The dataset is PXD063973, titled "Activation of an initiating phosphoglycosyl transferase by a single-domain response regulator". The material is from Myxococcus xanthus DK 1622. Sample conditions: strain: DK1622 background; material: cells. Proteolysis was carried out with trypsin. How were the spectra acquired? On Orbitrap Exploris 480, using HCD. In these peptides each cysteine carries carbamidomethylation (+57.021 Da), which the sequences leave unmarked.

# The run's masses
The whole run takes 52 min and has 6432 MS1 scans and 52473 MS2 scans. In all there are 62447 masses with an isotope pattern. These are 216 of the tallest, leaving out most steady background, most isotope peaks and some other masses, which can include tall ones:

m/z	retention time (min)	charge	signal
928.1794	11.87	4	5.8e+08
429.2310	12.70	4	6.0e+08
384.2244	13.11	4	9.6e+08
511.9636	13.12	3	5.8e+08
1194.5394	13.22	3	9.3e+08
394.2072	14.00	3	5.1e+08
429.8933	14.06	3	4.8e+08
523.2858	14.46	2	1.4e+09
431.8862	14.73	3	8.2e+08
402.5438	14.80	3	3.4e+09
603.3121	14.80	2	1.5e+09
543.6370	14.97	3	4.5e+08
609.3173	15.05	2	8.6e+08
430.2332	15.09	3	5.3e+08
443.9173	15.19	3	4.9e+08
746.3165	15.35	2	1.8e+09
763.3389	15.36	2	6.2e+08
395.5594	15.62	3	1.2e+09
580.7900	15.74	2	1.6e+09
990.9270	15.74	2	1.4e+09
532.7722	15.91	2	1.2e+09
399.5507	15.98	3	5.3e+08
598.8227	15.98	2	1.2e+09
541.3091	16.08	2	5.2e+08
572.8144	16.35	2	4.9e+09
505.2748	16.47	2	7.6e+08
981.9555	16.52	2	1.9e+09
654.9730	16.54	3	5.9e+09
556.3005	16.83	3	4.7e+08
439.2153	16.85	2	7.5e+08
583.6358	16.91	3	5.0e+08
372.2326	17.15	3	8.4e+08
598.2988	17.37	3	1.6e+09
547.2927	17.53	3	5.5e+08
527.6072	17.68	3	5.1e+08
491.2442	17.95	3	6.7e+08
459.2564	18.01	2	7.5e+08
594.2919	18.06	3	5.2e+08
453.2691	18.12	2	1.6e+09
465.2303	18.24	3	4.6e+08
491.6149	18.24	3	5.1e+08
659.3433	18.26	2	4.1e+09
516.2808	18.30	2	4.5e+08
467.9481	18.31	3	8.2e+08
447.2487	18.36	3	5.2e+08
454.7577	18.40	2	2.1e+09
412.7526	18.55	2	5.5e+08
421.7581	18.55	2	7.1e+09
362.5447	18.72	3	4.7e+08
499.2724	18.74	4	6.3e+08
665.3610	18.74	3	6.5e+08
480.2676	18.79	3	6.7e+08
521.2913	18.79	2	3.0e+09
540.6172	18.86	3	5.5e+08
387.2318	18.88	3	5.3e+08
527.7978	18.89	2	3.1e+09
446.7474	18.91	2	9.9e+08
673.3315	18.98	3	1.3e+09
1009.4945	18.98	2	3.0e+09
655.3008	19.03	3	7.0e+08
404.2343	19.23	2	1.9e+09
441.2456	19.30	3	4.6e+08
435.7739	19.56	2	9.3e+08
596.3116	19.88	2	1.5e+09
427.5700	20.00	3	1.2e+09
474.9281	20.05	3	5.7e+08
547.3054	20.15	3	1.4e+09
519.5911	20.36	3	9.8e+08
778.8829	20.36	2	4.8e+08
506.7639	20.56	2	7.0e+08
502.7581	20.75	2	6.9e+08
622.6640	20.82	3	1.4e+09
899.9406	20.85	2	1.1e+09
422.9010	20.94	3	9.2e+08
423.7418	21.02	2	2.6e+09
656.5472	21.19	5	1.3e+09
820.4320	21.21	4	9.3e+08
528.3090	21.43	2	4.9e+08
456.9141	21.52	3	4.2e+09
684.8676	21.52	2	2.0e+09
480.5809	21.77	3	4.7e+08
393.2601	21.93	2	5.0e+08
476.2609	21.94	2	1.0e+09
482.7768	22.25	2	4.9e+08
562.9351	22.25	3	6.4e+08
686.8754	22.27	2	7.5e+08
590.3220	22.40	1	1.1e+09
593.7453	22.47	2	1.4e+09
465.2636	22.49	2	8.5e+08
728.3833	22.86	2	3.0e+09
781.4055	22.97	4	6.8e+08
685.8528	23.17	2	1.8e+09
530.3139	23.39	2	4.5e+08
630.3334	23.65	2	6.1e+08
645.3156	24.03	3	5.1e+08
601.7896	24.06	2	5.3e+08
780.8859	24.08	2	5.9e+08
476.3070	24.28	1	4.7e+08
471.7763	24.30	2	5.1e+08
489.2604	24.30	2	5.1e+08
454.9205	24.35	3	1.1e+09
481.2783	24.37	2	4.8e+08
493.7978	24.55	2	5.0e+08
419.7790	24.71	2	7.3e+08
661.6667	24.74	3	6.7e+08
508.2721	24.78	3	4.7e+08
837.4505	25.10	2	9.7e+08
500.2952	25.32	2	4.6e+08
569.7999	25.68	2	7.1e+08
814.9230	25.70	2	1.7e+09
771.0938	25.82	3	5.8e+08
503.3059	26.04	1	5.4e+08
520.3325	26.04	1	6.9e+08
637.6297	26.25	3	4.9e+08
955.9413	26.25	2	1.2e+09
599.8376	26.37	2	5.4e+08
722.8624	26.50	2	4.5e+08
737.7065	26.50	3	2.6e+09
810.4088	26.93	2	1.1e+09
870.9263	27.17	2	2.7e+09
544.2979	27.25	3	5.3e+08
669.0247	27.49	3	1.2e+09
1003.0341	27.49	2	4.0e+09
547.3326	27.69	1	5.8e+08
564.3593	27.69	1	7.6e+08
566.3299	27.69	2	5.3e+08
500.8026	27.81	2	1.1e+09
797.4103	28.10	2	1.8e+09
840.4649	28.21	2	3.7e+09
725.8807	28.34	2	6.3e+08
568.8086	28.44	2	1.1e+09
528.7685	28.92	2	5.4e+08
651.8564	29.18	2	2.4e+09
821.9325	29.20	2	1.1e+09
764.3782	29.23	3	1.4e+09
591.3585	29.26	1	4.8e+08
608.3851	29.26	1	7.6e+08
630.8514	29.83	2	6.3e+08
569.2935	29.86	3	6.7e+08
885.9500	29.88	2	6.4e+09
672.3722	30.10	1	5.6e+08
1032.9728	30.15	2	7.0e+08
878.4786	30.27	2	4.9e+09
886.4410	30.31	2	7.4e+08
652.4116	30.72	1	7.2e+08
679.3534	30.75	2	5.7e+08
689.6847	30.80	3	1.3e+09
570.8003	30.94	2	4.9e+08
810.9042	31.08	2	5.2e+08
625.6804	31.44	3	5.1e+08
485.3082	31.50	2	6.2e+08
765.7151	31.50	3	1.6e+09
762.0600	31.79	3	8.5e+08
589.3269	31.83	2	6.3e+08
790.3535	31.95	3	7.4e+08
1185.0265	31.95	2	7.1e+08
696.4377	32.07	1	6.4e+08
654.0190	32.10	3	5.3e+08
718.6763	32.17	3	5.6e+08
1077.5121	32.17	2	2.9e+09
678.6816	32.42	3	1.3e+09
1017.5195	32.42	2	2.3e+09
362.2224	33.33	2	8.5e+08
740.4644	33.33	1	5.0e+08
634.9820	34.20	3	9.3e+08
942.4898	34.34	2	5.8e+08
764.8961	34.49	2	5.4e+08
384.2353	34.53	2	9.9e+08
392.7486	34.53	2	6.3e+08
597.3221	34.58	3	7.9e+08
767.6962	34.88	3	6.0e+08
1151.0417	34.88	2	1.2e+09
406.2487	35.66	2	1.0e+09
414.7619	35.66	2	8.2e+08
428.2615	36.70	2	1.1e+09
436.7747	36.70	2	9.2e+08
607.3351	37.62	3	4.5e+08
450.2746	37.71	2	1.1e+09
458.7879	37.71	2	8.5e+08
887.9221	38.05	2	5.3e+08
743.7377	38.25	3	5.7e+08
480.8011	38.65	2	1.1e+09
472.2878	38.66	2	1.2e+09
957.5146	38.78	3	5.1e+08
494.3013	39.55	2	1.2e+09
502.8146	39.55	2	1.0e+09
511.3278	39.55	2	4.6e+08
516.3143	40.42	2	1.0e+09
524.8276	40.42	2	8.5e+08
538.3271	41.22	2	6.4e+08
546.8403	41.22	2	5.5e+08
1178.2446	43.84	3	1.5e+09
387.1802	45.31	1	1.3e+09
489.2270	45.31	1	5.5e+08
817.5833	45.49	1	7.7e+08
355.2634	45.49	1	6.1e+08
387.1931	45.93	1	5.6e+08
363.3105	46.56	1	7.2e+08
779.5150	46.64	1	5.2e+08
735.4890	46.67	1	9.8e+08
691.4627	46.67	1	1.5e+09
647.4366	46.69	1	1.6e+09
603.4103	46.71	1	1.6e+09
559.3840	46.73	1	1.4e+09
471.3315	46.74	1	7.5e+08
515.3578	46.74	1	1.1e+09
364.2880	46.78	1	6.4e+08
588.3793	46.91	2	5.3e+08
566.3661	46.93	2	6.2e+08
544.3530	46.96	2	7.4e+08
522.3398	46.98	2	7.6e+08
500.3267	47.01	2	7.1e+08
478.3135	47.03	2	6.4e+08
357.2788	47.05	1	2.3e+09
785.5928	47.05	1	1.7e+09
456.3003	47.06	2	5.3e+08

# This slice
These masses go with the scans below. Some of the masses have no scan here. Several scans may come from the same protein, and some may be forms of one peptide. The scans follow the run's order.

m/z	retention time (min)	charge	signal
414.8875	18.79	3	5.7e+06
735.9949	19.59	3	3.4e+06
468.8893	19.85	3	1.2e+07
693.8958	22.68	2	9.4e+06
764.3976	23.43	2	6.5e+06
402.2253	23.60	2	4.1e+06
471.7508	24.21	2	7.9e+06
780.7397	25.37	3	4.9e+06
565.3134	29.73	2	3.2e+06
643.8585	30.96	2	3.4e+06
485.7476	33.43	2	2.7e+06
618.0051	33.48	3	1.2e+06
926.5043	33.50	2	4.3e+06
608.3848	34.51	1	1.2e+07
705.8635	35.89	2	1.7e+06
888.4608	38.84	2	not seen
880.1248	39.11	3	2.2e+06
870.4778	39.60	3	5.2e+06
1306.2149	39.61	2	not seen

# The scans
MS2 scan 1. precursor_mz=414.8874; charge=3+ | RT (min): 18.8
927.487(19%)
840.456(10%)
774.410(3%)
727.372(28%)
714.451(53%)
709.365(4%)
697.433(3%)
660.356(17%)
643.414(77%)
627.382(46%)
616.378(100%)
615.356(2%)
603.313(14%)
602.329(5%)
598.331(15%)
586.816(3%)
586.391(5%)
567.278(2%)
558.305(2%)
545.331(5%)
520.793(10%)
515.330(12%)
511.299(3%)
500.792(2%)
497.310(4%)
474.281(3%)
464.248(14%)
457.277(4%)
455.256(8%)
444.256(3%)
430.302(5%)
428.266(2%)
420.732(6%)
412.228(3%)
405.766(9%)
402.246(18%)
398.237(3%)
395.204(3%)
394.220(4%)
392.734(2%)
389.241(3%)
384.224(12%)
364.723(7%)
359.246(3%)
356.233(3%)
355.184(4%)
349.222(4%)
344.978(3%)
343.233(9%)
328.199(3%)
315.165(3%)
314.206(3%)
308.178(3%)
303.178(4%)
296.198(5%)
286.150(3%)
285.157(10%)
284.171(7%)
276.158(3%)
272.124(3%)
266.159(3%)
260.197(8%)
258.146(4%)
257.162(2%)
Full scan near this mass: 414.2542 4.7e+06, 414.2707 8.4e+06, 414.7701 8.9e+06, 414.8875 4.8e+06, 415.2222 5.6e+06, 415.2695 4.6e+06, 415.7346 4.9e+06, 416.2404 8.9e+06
Fragment assignments: 727.372 y6, 927.487 y8, 598.331 y5, 464.248 y8++, 840.456 y7, 520.793 y9++, 284.171 y2, 420.732 y7++, 394.220 y3-H2O, 709.365 y6-H2O, 355.184 y6-H2O++, 412.228 y3, 395.204 y3-NH3, 511.299 y4, 266.159 y2-H2O
Assignment: AMISIESVQHK, 0.99
Source protein: Carboxyl-terminal protease family protein (MXAN_5808, Q1D078)
Probably co-isolated: LAGGVAVIK (2+, m/z 414.27): 260.197 y2, 398.237 b5, 430.302 y4, 586.391 y6, 643.414 y7, 714.451 y8

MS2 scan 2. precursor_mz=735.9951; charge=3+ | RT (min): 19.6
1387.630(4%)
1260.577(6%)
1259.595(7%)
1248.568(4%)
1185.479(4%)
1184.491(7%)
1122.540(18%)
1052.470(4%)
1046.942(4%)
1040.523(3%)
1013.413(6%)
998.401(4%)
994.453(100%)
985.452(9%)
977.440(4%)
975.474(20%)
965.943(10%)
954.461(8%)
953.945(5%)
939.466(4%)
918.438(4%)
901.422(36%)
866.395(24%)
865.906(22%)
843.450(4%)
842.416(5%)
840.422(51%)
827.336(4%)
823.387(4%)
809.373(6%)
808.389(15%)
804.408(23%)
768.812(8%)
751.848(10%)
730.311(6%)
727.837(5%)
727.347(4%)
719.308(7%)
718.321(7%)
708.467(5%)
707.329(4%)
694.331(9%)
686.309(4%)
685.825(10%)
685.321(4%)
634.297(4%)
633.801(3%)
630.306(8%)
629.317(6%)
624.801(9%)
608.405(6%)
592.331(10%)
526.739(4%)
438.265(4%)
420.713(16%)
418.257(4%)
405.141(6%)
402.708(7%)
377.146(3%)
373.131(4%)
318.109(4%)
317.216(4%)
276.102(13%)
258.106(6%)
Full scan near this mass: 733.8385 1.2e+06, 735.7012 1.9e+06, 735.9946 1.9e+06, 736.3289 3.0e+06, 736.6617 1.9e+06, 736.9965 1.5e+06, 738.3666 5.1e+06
Fragment assignments: 994.453 y19++, 901.422 y17++, 804.408 y8, 865.906 y16++, 975.474 y10, 1122.540 y11, 808.389 y15++, 276.102 b3, 965.943 y18++, 685.825 y13-NH3++, 592.331 y6, 751.848 y14++, 694.331 y13++, 985.452 y19-H2O++, 630.306 y12++, 1259.595 y12, 402.708 y8++, 258.106 int GEA, 405.141 b4, 730.311 precursor-NH3+++, 317.216 y3, 685.321 y13-H2O++, 318.109 int MGE, 377.146 a4
Assignment: SMGEADLDQHFGNPDSSTVAK, 0.99
Source protein: Carboxyl-terminal protease family protein (MXAN_5808, Q1D078)

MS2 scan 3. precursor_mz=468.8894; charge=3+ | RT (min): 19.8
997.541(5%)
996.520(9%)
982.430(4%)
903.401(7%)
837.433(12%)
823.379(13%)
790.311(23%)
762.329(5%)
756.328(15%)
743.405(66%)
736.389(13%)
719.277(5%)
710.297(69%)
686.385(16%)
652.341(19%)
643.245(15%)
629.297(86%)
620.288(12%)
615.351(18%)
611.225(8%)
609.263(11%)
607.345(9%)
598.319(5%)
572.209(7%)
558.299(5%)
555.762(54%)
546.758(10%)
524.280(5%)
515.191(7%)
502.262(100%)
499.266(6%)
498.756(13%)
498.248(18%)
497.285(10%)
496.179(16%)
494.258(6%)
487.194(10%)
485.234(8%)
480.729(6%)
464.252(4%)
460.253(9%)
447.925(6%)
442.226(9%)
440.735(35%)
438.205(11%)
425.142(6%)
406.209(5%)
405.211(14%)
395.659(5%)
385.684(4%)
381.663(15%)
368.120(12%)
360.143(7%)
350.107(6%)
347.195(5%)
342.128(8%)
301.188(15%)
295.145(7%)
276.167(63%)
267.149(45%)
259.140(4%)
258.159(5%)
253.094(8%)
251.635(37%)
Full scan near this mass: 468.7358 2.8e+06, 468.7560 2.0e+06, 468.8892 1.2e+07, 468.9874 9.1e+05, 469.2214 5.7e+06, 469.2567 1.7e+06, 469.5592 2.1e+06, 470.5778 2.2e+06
Fragment assignments: 502.262 y4, 629.297 y11++, 743.405 y7, 276.167 y2, 555.762 y10++, 267.149 a2, 251.635 y4++, 440.735 y8++, 790.311 b7, 615.351 y5, 498.248 y9++, 686.385 y6, 405.211 y3, 368.120 int DDH, 620.288 y11-H2O++, 546.758 y10-H2O++, 253.094 int DH, 485.234 y4-NH3, 360.143 b6++, 295.145 b2, 903.401 b8, 515.191 int FDDH, 425.142 int DDHG, 395.659 b7++, 598.319 y5-NH3, 258.159 y2-H2O, 719.277 b6, 259.140 y2-NH3
Assignment: FFDDHGALPETR, 0.99
Source protein: Carboxyl-terminal protease family protein (MXAN_5808, Q1D078)

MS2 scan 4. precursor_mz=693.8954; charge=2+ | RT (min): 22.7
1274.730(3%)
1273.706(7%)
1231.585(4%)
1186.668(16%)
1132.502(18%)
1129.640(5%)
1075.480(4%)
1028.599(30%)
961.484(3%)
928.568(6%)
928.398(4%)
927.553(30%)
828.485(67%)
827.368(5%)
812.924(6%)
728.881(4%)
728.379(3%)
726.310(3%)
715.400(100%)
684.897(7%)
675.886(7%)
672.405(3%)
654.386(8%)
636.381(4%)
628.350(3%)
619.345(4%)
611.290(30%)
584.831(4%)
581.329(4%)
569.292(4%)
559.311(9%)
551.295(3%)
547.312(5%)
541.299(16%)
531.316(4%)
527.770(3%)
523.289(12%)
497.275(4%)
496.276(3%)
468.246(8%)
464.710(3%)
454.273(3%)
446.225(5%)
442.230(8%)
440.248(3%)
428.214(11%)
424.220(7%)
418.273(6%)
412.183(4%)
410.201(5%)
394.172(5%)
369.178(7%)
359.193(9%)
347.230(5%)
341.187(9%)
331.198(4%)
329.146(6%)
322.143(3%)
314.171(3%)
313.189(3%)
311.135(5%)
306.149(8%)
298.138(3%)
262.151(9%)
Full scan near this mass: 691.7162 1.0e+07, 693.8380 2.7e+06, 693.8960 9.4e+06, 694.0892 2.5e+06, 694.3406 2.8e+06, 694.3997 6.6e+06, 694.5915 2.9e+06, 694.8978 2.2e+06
Fragment assignments: 715.400 y7, 828.485 y8, 1028.599 y10, 927.553 y9, 1186.668 y12, 541.299 b6-H2O, 359.193 b4, 559.311 b6, 341.187 b4-H2O, 442.230 b5-H2O, 468.246 int PAEAV, 654.386 b7-H2O, 684.897 precursor-H2O++, 1273.706 y13, 369.178 int PAEA, 418.273 y4, 547.312 y5, 1129.640 y11, 347.230 y3, 331.198 a4, 531.316 a6, 584.831 y12-H2O++, 569.292 int PAEAVT, 298.138 int PAE, 628.350 y13-H2O++
Assignment: LSGTTVLPAEAVTK, 0.99
Source protein: Carboxyl-terminal protease family protein (MXAN_5808, Q1D078)

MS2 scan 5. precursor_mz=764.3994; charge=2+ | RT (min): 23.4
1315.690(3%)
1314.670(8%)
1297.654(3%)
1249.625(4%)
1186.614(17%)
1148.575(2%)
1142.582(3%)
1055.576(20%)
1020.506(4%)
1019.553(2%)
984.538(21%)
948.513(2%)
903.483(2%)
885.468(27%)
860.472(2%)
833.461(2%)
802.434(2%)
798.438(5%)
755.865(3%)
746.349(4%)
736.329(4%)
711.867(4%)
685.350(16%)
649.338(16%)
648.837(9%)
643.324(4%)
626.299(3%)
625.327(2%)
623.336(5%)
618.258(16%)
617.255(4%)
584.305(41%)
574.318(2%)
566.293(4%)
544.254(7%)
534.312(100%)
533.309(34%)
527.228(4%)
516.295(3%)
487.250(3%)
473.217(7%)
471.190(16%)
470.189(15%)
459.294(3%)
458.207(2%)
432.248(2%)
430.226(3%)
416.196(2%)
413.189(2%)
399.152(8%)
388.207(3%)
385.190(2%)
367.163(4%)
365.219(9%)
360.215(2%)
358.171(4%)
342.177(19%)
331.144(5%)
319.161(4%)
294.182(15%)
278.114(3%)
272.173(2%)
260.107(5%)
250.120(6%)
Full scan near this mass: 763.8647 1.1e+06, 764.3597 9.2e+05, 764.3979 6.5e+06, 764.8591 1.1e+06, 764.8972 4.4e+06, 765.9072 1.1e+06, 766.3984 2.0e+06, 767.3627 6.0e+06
Fragment assignments: 584.305 y6, 885.468 y9, 984.538 y10, 1055.576 y11, 342.177 b3, 1186.614 y12, 685.350 y7, 648.837 y13-H2O++, 1314.670 y13, 544.254 b5, 473.217 b4, 798.438 y8, 331.144 int QMA, 260.107 int QM, 643.324 b6, 566.293 y6-H2O, 367.163 int PGPD, 527.228 b5-NH3, 430.226 y4, 626.299 b6-NH3, 487.250 y5, 1297.654 y13-NH3
Assignment: NVQMAVSLTPGPDAK, 0.90
Source protein: Carboxyl-terminal protease family protein (MXAN_5808, Q1D078)
Probably co-isolated: NYTQCDSLLLGDK (2+, m/z 763.86): 278.114 b2, 319.161 y3, 432.248 y4, 860.472 y8, 1020.506 y9

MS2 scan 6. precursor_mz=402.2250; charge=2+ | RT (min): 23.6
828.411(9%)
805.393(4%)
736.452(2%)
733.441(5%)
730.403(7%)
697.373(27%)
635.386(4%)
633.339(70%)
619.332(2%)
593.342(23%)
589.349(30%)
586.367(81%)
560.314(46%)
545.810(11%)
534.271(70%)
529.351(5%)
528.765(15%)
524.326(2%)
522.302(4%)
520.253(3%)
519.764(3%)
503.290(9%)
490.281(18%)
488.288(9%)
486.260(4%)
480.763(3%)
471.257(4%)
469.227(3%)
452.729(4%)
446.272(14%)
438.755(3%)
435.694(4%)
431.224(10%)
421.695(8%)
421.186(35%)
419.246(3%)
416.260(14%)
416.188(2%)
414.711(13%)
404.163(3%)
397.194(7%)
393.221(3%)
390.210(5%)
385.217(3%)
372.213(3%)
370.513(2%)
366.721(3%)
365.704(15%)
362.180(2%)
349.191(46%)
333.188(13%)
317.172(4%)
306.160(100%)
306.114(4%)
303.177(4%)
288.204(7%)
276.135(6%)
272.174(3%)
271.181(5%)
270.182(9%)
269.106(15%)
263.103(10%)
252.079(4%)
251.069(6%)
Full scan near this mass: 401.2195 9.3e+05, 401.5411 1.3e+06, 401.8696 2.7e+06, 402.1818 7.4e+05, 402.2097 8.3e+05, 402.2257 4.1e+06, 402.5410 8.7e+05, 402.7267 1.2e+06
Fragment assignments: 306.160 y2, 534.271 y4, 633.339 y5, 421.186 y3, 270.182 b3, 317.172 y5++, 404.163 y3-NH3, 393.221 precursor-H2O++
Assignment: GLVLDMR, 0.90
Source protein: Carboxyl-terminal protease family protein (MXAN_5808, Q1D078)
Probably co-isolated: FDLMHGINTR (3+, m/z 401.87): 263.103 b2, 390.210 y3, 503.290 y4, 560.314 y5, 697.373 y6, 828.411 y7

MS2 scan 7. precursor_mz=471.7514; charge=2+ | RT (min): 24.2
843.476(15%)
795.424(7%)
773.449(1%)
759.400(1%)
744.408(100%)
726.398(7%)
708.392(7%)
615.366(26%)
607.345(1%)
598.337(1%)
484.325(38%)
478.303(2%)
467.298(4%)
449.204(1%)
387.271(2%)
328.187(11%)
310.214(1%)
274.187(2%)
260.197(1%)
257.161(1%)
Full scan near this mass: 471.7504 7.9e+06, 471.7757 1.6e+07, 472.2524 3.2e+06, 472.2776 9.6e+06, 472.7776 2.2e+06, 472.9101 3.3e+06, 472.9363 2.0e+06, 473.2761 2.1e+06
Fragment assignments: 795.424 y7, 708.392 y6, 478.303 y4, 260.197 y2, 607.345 y5
Assignment: FSTEFALK, 0.90
Source protein: Carboxyl-terminal protease family protein (MXAN_5808, Q1D078)
Probably co-isolated: VVEMPLVR (2+, m/z 471.78): 274.187 y2, 328.187 b3, 387.271 y3, 484.325 y4, 615.366 y5, 744.408 y6, 843.476 y7

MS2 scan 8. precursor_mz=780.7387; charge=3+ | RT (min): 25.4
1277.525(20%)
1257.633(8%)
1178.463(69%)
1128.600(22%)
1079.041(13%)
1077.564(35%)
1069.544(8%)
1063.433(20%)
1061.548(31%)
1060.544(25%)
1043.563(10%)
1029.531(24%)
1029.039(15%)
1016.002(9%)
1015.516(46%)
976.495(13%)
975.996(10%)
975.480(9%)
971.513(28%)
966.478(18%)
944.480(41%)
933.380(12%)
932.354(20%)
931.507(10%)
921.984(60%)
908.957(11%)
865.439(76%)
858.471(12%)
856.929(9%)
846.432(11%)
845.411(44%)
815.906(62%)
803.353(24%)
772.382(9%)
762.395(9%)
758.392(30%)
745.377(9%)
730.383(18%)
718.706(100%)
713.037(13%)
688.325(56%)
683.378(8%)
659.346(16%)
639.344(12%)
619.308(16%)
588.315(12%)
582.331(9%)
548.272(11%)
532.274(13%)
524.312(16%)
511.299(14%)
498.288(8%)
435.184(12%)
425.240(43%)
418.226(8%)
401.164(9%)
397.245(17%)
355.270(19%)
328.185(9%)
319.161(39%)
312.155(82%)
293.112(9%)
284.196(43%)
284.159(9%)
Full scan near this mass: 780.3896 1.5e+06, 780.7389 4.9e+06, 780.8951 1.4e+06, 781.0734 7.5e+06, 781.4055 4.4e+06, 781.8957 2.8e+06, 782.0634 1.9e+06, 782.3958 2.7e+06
Fragment assignments: 718.706 y21+++, 312.155 int VPD, 865.439 y17++, 815.906 y16++, 921.984 y18++, 425.240 int PDVL, 319.161 y3, 1077.564 y21++, 758.392 y15++, 971.513 y19++, 1060.544 b21-NH3++, 524.312 int PDVLV, 1029.039 y20++, 532.274 y5, 858.471 y8, 846.432 b17-H2O++, 328.185 int DVL, 856.929 y17-NH3++, 745.377 y7, 284.159 b3, 418.226 y4
Assignment: SVPDVLVDGNAETGKLNVNVN[+0.9840]GK, 0.95
Source protein: Carboxyl-terminal protease family protein (MXAN_5808, Q1D078)

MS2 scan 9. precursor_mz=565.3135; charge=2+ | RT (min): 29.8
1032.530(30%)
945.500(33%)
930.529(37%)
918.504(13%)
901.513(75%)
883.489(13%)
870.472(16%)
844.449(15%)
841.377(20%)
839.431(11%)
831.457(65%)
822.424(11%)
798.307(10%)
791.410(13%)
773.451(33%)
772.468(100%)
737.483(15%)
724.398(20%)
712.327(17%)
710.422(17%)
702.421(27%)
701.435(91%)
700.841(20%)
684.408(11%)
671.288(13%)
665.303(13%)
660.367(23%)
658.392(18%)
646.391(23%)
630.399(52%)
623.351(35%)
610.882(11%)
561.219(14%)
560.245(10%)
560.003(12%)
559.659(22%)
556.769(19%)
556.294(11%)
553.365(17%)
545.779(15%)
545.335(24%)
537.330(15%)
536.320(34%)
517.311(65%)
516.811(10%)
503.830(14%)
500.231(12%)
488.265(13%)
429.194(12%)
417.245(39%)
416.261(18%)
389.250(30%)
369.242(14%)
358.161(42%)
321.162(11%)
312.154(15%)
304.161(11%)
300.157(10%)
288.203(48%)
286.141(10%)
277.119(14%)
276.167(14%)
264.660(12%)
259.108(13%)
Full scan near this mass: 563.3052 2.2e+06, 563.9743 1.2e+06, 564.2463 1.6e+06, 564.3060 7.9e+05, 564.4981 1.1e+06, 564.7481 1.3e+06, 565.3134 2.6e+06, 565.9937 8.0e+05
Fragment assignments: 772.468 y7, 701.435 y6, 901.513 y8, 517.311 y4, 630.399 y5, 288.203 y2, 358.161 b3, 416.261 y3, 883.489 y8-H2O, 500.231 b5, 429.194 b4, 684.408 y6-NH3
Assignment: DLEAALTQLR, 0.99
Source protein: Carboxyl-terminal protease family protein (MXAN_5808, Q1D078)

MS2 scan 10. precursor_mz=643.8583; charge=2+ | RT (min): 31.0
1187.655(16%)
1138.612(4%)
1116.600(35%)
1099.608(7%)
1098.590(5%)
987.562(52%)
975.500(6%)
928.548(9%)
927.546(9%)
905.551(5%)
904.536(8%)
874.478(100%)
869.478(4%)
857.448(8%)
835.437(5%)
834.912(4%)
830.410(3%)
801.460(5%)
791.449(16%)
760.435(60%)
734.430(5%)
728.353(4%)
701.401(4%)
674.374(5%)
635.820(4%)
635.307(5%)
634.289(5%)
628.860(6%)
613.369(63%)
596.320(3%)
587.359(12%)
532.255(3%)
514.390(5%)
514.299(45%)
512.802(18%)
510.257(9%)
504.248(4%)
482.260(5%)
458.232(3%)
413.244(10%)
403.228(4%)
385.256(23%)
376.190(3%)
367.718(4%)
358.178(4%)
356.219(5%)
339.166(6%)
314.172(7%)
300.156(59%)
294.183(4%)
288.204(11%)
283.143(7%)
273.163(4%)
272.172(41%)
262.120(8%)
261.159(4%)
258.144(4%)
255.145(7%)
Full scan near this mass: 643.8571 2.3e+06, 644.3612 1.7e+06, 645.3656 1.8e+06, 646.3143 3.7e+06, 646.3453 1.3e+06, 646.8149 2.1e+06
Fragment assignments: 874.478 y7, 613.369 y5, 760.435 y6, 300.156 b3, 987.562 y8, 514.299 y4, 272.172 y2, 1116.600 y9, 385.256 y3, 413.244 b4, 510.257 b5-NH3, 262.120 int NF, 857.448 y7-NH3, 255.145 y2-NH3, 314.172 int AEL, 1098.590 y9-H2O, 504.248 int ELNF
Assignment: VAELNFVELPR, 0.99
Source protein: Carboxyl-terminal protease family protein (MXAN_5808, Q1D078)

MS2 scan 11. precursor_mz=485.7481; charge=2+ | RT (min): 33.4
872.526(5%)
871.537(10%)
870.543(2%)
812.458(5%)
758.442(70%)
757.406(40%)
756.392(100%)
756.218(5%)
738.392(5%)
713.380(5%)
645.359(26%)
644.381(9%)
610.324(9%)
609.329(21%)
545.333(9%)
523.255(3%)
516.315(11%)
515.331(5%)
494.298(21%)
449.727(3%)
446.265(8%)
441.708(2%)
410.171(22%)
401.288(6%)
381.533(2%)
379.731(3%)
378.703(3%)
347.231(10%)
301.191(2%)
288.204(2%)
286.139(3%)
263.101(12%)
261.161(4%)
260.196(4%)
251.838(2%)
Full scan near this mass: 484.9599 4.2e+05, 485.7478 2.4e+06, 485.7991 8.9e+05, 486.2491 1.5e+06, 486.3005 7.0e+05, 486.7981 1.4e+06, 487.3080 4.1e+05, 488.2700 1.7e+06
Fragment assignments: 756.392 y6, 410.171 int FDF, 494.298 y4, 609.329 y5, 347.231 y3, 738.392 y6-H2O, 523.255 int FDFL, 378.703 y6++
Assignment: DVFDFLSK, 0.85
Source protein: Carboxyl-terminal protease family protein (MXAN_5808, Q1D078)

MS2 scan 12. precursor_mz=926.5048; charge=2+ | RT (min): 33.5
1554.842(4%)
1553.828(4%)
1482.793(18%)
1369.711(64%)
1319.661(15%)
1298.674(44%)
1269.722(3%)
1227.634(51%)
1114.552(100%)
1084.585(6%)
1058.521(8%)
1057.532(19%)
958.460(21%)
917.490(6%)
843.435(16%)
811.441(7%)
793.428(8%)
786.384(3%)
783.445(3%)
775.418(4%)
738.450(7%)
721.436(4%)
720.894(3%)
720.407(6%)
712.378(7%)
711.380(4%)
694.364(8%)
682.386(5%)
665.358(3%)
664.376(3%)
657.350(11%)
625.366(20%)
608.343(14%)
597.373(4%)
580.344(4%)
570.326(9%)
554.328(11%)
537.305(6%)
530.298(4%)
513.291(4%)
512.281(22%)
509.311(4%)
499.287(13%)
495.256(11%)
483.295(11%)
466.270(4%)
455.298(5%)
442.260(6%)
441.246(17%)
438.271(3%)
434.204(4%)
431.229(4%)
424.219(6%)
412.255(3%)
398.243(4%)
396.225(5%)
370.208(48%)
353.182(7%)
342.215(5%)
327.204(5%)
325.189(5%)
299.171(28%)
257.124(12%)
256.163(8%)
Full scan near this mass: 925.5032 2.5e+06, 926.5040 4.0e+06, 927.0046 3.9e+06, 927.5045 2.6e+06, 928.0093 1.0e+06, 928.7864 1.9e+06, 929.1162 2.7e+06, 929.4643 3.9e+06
Fragment assignments: 1114.552 y11, 1369.711 y14, 1227.634 y12, 370.208 b4, 1298.674 y13, 299.171 b3, 958.460 y9, 625.366 b7, 1057.532 y10, 1482.793 y15, 843.435 y8, 608.343 b7-NH3, 499.287 y5, 257.124 int NAA, 657.350 y7, 554.328 b6, 483.295 b5, 570.326 y6, 256.163 int AAI, 353.182 b4-NH3, 738.450 b8, 537.305 b6-NH3, 917.490 precursor-H2O++, 342.215 a4, 455.298 a5, 327.204 y3-H2O, 466.270 b5-NH3, 1554.842 y16 13C, 1553.828 y16, 597.373 a7
Assignment: INAAIAALGVDWSAGPTPK, 0.98
Source protein: Carboxyl-terminal protease family protein (MXAN_5808, Q1D078)

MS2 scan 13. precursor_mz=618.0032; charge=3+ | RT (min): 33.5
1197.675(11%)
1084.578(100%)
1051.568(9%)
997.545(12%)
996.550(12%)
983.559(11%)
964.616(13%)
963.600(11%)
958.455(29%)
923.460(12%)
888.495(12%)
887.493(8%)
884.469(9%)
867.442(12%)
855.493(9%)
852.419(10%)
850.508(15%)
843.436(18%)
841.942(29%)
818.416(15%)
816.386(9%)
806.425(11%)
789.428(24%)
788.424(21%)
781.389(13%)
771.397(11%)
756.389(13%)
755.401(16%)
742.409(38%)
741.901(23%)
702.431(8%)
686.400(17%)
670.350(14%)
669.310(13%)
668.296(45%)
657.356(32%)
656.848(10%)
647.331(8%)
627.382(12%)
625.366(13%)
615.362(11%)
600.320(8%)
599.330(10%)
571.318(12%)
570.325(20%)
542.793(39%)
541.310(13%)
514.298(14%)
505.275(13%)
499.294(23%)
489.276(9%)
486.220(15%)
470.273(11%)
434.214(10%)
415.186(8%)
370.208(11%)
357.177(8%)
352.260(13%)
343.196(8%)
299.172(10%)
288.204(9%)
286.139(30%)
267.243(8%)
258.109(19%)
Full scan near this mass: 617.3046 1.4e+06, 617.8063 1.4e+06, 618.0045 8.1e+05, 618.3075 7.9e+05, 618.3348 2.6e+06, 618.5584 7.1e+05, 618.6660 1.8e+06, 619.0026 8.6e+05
Same neutral mass as scan 12, at another charge and at about the same time. Shared peaks include scan 12's b3, b4, b7, y6, y7, y8 and y9.
Fragment assignments: 657.356 y7, 958.455 y9, 741.901 y15++, 570.325 y6, 843.436 y8, 625.366 b7, 370.208 b4, 299.172 b3
Assignment: INAAIAALGVDWSAGPTPK, 0.90
Source protein: Carboxyl-terminal protease family protein (MXAN_5808, Q1D078)
Probably co-isolated: LRGGELELGAIDLPELR (3+, m/z 617.68): 288.204 y2, 514.298 y4, 627.382 y5, 742.409 y6, 755.401 b7, 855.493 y7, 983.559 y9, 996.550 b10

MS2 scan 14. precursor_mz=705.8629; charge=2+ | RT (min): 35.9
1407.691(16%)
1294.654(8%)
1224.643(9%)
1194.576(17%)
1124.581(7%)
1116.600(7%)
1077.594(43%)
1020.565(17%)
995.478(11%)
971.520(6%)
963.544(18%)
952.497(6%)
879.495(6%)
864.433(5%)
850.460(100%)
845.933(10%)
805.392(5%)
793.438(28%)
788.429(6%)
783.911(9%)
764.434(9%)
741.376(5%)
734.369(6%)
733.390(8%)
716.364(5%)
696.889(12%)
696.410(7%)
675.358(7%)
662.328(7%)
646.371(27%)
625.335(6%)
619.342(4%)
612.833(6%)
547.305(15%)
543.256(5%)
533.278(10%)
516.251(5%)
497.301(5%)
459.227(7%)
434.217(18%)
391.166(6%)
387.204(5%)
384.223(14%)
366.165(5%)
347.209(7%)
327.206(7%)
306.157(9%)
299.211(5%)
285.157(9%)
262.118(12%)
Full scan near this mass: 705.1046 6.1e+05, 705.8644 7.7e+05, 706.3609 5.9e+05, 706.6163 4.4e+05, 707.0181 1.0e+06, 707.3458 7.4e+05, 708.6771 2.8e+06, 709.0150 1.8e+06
Fragment assignments: 850.460 y7, 1077.594 y10, 793.438 y6, 646.371 y5, 963.544 y8, 434.217 y3, 1020.565 y9, 547.305 y4, 262.118 int FGG, 285.157 int GGLG, 306.157 y2, 1224.643 y11, 391.166 b4, 612.833 y11++, 864.433 b9, 543.256 b6-H2O
Assignment: GEFGGLGFVIQMR, 0.99
Source protein: Carboxyl-terminal protease family protein (MXAN_5808, Q1D078)

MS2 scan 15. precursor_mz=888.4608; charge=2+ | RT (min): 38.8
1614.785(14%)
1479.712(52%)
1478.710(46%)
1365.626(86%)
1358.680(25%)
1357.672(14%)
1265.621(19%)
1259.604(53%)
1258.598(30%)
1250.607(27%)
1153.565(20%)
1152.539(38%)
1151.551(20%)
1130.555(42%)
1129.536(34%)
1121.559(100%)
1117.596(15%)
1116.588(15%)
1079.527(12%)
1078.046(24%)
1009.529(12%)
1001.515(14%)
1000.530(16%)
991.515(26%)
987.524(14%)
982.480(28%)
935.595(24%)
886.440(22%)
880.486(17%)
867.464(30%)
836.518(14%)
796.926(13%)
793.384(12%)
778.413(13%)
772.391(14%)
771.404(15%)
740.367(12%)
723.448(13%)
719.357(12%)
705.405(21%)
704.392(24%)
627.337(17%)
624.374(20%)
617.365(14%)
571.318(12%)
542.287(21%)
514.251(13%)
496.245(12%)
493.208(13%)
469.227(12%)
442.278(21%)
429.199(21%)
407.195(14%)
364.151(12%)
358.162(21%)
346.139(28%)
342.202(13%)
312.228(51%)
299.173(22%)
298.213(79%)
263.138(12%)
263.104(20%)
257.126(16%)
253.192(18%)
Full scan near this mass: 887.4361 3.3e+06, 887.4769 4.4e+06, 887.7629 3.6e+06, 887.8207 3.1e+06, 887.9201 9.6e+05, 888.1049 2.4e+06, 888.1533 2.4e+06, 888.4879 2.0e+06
Fragment assignments: 1121.559 y9, 1365.626 y11, 298.213 b3, 1479.712 y12 13C, 1478.710 y12, 1250.607 y10, 358.162 int IDE, 407.195 y3, 342.202 int IID, 469.227 int EPLE
Assignment: LAIIDEPLEEFVMEK, 0.90
Source protein: Carboxyl-terminal protease family protein (MXAN_5808, Q1D078)

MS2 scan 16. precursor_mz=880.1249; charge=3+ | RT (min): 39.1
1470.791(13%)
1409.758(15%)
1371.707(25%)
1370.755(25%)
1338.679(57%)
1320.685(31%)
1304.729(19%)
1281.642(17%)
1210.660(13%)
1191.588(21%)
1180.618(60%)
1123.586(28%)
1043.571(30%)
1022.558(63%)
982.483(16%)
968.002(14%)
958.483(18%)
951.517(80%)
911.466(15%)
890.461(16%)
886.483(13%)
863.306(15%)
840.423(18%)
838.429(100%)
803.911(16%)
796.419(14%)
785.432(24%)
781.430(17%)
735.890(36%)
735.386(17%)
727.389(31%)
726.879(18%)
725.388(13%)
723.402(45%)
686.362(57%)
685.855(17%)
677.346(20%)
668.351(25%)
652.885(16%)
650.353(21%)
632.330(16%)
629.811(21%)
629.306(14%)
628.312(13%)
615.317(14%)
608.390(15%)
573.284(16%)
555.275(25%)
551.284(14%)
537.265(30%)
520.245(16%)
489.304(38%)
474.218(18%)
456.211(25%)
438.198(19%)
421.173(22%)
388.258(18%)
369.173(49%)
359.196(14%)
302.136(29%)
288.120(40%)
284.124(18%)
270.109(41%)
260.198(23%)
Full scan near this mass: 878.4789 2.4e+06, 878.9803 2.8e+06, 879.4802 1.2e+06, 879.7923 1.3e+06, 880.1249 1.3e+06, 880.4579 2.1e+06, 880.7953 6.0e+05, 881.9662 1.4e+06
Fragment assignments: 838.429 y7, 951.517 y8, 1022.558 y9, 1180.618 y11, 1338.679 y13, 686.362 b7, 369.173 b4-H2O, 723.402 y6, 270.109 b3-H2O, 288.120 b3, 489.304 y4, 1320.685 y13-H2O, 1123.586 y10, 456.211 b5-H2O, 668.351 b7-H2O, 555.275 b6-H2O, 260.198 y2, 388.258 y3, 474.218 b5, 803.911 y16-H2O++, 573.284 b6, 632.330 y12-H2O++, 968.002 y19-NH3++
Assignment: GETVSVLLDVTNAGTGTALDSFTQIK picked at isotope +1, 0.90; else GETVSVLLDVTN[+0.9840]AGTGTALDSFTQIK, 0.05
Source protein: Carboxyl-terminal protease family protein (MXAN_5808, Q1D078)

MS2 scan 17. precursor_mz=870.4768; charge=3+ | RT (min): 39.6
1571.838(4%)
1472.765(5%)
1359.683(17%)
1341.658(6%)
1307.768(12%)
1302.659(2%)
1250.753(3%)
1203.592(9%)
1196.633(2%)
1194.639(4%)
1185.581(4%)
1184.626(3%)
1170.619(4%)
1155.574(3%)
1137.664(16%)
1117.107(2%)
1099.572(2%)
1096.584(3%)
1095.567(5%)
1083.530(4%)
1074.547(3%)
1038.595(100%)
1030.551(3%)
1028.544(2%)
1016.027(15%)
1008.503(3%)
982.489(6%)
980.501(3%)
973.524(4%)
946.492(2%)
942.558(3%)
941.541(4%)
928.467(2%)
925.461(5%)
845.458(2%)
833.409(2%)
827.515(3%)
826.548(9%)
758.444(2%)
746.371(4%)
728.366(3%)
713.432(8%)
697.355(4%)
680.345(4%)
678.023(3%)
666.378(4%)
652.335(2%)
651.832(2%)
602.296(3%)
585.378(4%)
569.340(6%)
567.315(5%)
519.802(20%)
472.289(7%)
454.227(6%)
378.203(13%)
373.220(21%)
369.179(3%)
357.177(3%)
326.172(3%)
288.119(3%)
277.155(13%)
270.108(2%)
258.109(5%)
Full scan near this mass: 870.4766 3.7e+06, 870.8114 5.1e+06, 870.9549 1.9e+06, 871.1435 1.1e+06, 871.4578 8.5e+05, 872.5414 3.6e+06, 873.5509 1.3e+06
Fragment assignments: 1038.595 y9, 373.220 y3, 519.802 y9++, 1359.683 b13, 1137.664 y10, 277.155 b2, 378.203 b3, 1307.768 y12, 1203.592 b11, 713.432 y6, 472.289 y4, 454.227 int PDIQ, 569.340 y10++, 567.315 int PDIQL, 1472.765 b14, 258.109 int QE, 585.378 y5, 746.371 b7, 941.541 y8, 1185.581 b11-H2O, 1571.838 b15, 1074.547 b10, 357.177 int QEV, 326.172 int PDI, 1250.753 y11, 369.179 int PGDV, 728.366 b7-H2O, 270.108 int PGD, 833.409 b8, 1302.659 b12, 946.492 b9
Assignment: YLTPGDVSIQEVGIVPDIQLVPTR, 0.99
Source protein: Carboxyl-terminal protease family protein (MXAN_5808, Q1D078)

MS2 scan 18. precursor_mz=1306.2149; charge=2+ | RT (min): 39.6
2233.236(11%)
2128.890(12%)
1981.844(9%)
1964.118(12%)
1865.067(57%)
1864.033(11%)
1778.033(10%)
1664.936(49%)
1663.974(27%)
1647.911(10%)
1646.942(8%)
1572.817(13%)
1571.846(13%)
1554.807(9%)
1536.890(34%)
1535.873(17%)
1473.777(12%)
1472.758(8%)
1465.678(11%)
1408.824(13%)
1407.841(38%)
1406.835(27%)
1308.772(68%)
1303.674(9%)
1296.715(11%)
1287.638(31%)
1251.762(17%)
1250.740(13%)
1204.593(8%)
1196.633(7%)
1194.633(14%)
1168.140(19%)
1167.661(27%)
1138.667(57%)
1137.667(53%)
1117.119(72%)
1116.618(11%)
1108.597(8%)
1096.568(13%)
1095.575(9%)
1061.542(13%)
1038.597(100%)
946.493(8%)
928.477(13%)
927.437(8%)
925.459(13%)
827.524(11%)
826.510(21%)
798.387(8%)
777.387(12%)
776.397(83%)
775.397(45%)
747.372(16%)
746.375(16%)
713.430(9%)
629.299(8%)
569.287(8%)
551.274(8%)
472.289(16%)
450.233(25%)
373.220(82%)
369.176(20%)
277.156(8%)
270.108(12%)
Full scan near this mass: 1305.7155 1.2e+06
Fragment assignments: 1038.597 y9, 373.220 y3, 1117.119 y21++, 1138.667 y10 13C, 1865.067 y17, 1137.667 y10, 1664.936 y15, 1407.841 y13 13C, 1406.835 y13, 826.510 y7, 369.176 int PGDV, 1535.873 y14, 747.372 b7 13C, 746.375 b7, 472.289 y4, 1250.740 y11, 928.477 b9-H2O, 1572.817 b15, 1964.118 y18, 270.108 int PGD, 2233.236 y21, 1296.715 precursor-H2O++, 1778.033 y16, 1647.911 y15-NH3, 713.430 y6, 1554.807 b15-H2O, 1108.597 y21-NH3++, 1646.942 y15-H2O, 1204.593 b11, 946.493 b9, 629.299 b6-H2O, 277.156 b2
Assignment: YLTPGDVSIQ[+0.9840]EVGIVPDIQLVPTR picked at isotope +1, 0.90
Source protein: Carboxyl-terminal protease family protein (MXAN_5808, Q1D078)

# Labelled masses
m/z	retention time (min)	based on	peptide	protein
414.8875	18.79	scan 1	AMISIESVQHK	Carboxyl-terminal protease family protein (Q1D078)
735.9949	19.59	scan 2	SMGEADLDQHFGNPDSSTVAK	Carboxyl-terminal protease family protein (Q1D078)
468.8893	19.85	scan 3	FFDDHGALPETR	Carboxyl-terminal protease family protein (Q1D078)
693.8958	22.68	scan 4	LSGTTVLPAEAVTK	Carboxyl-terminal protease family protein (Q1D078)
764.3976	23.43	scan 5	NVQMAVSLTPGPDAK	Carboxyl-terminal protease family protein (Q1D078)
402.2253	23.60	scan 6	GLVLDMR	Carboxyl-terminal protease family protein (Q1D078)
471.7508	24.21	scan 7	FSTEFALK	Carboxyl-terminal protease family protein (Q1D078)
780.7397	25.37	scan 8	SVPDVLVDGNAETGKLNVNVN[+0.9840]GK	Carboxyl-terminal protease family protein (Q1D078)
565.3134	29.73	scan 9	DLEAALTQLR	Carboxyl-terminal protease family protein (Q1D078)
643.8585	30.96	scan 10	VAELNFVELPR	Carboxyl-terminal protease family protein (Q1D078)
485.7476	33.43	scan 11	DVFDFLSK	Carboxyl-terminal protease family protein (Q1D078)
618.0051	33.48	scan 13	INAAIAALGVDWSAGPTPK	Carboxyl-terminal protease family protein (Q1D078)
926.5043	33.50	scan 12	INAAIAALGVDWSAGPTPK	Carboxyl-terminal protease family protein (Q1D078)
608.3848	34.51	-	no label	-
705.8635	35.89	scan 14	GEFGGLGFVIQMR	Carboxyl-terminal protease family protein (Q1D078)
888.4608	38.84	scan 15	LAIIDEPLEEFVMEK	Carboxyl-terminal protease family protein (Q1D078)
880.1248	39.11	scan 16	GETVSVLLDVTNAGTGTALDSFTQIK picked at isotope +1	Carboxyl-terminal protease family protein (Q1D078)
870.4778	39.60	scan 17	YLTPGDVSIQEVGIVPDIQLVPTR	Carboxyl-terminal protease family protein (Q1D078)
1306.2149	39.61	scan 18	YLTPGDVSIQ[+0.9840]EVGIVPDIQLVPTR picked at isotope +1	Carboxyl-terminal protease family protein (Q1D078)

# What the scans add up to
- Scans 1, 2, 3, 4, 5, 6, 7, 8, 9, 10, 11, 12, 13, 14, 15, 16, 17 and 18: 16 peptides of Carboxyl-terminal protease family protein (MXAN_5808, Q1D078). These scans cover residues 100-122, 143-150, 194-206, 280-290, 311-320, 331-337, 444-467, 481-501, 621-654, 728-750, 775-800, 846-860, 902-915 and 1018-1025 of its 1072 residues.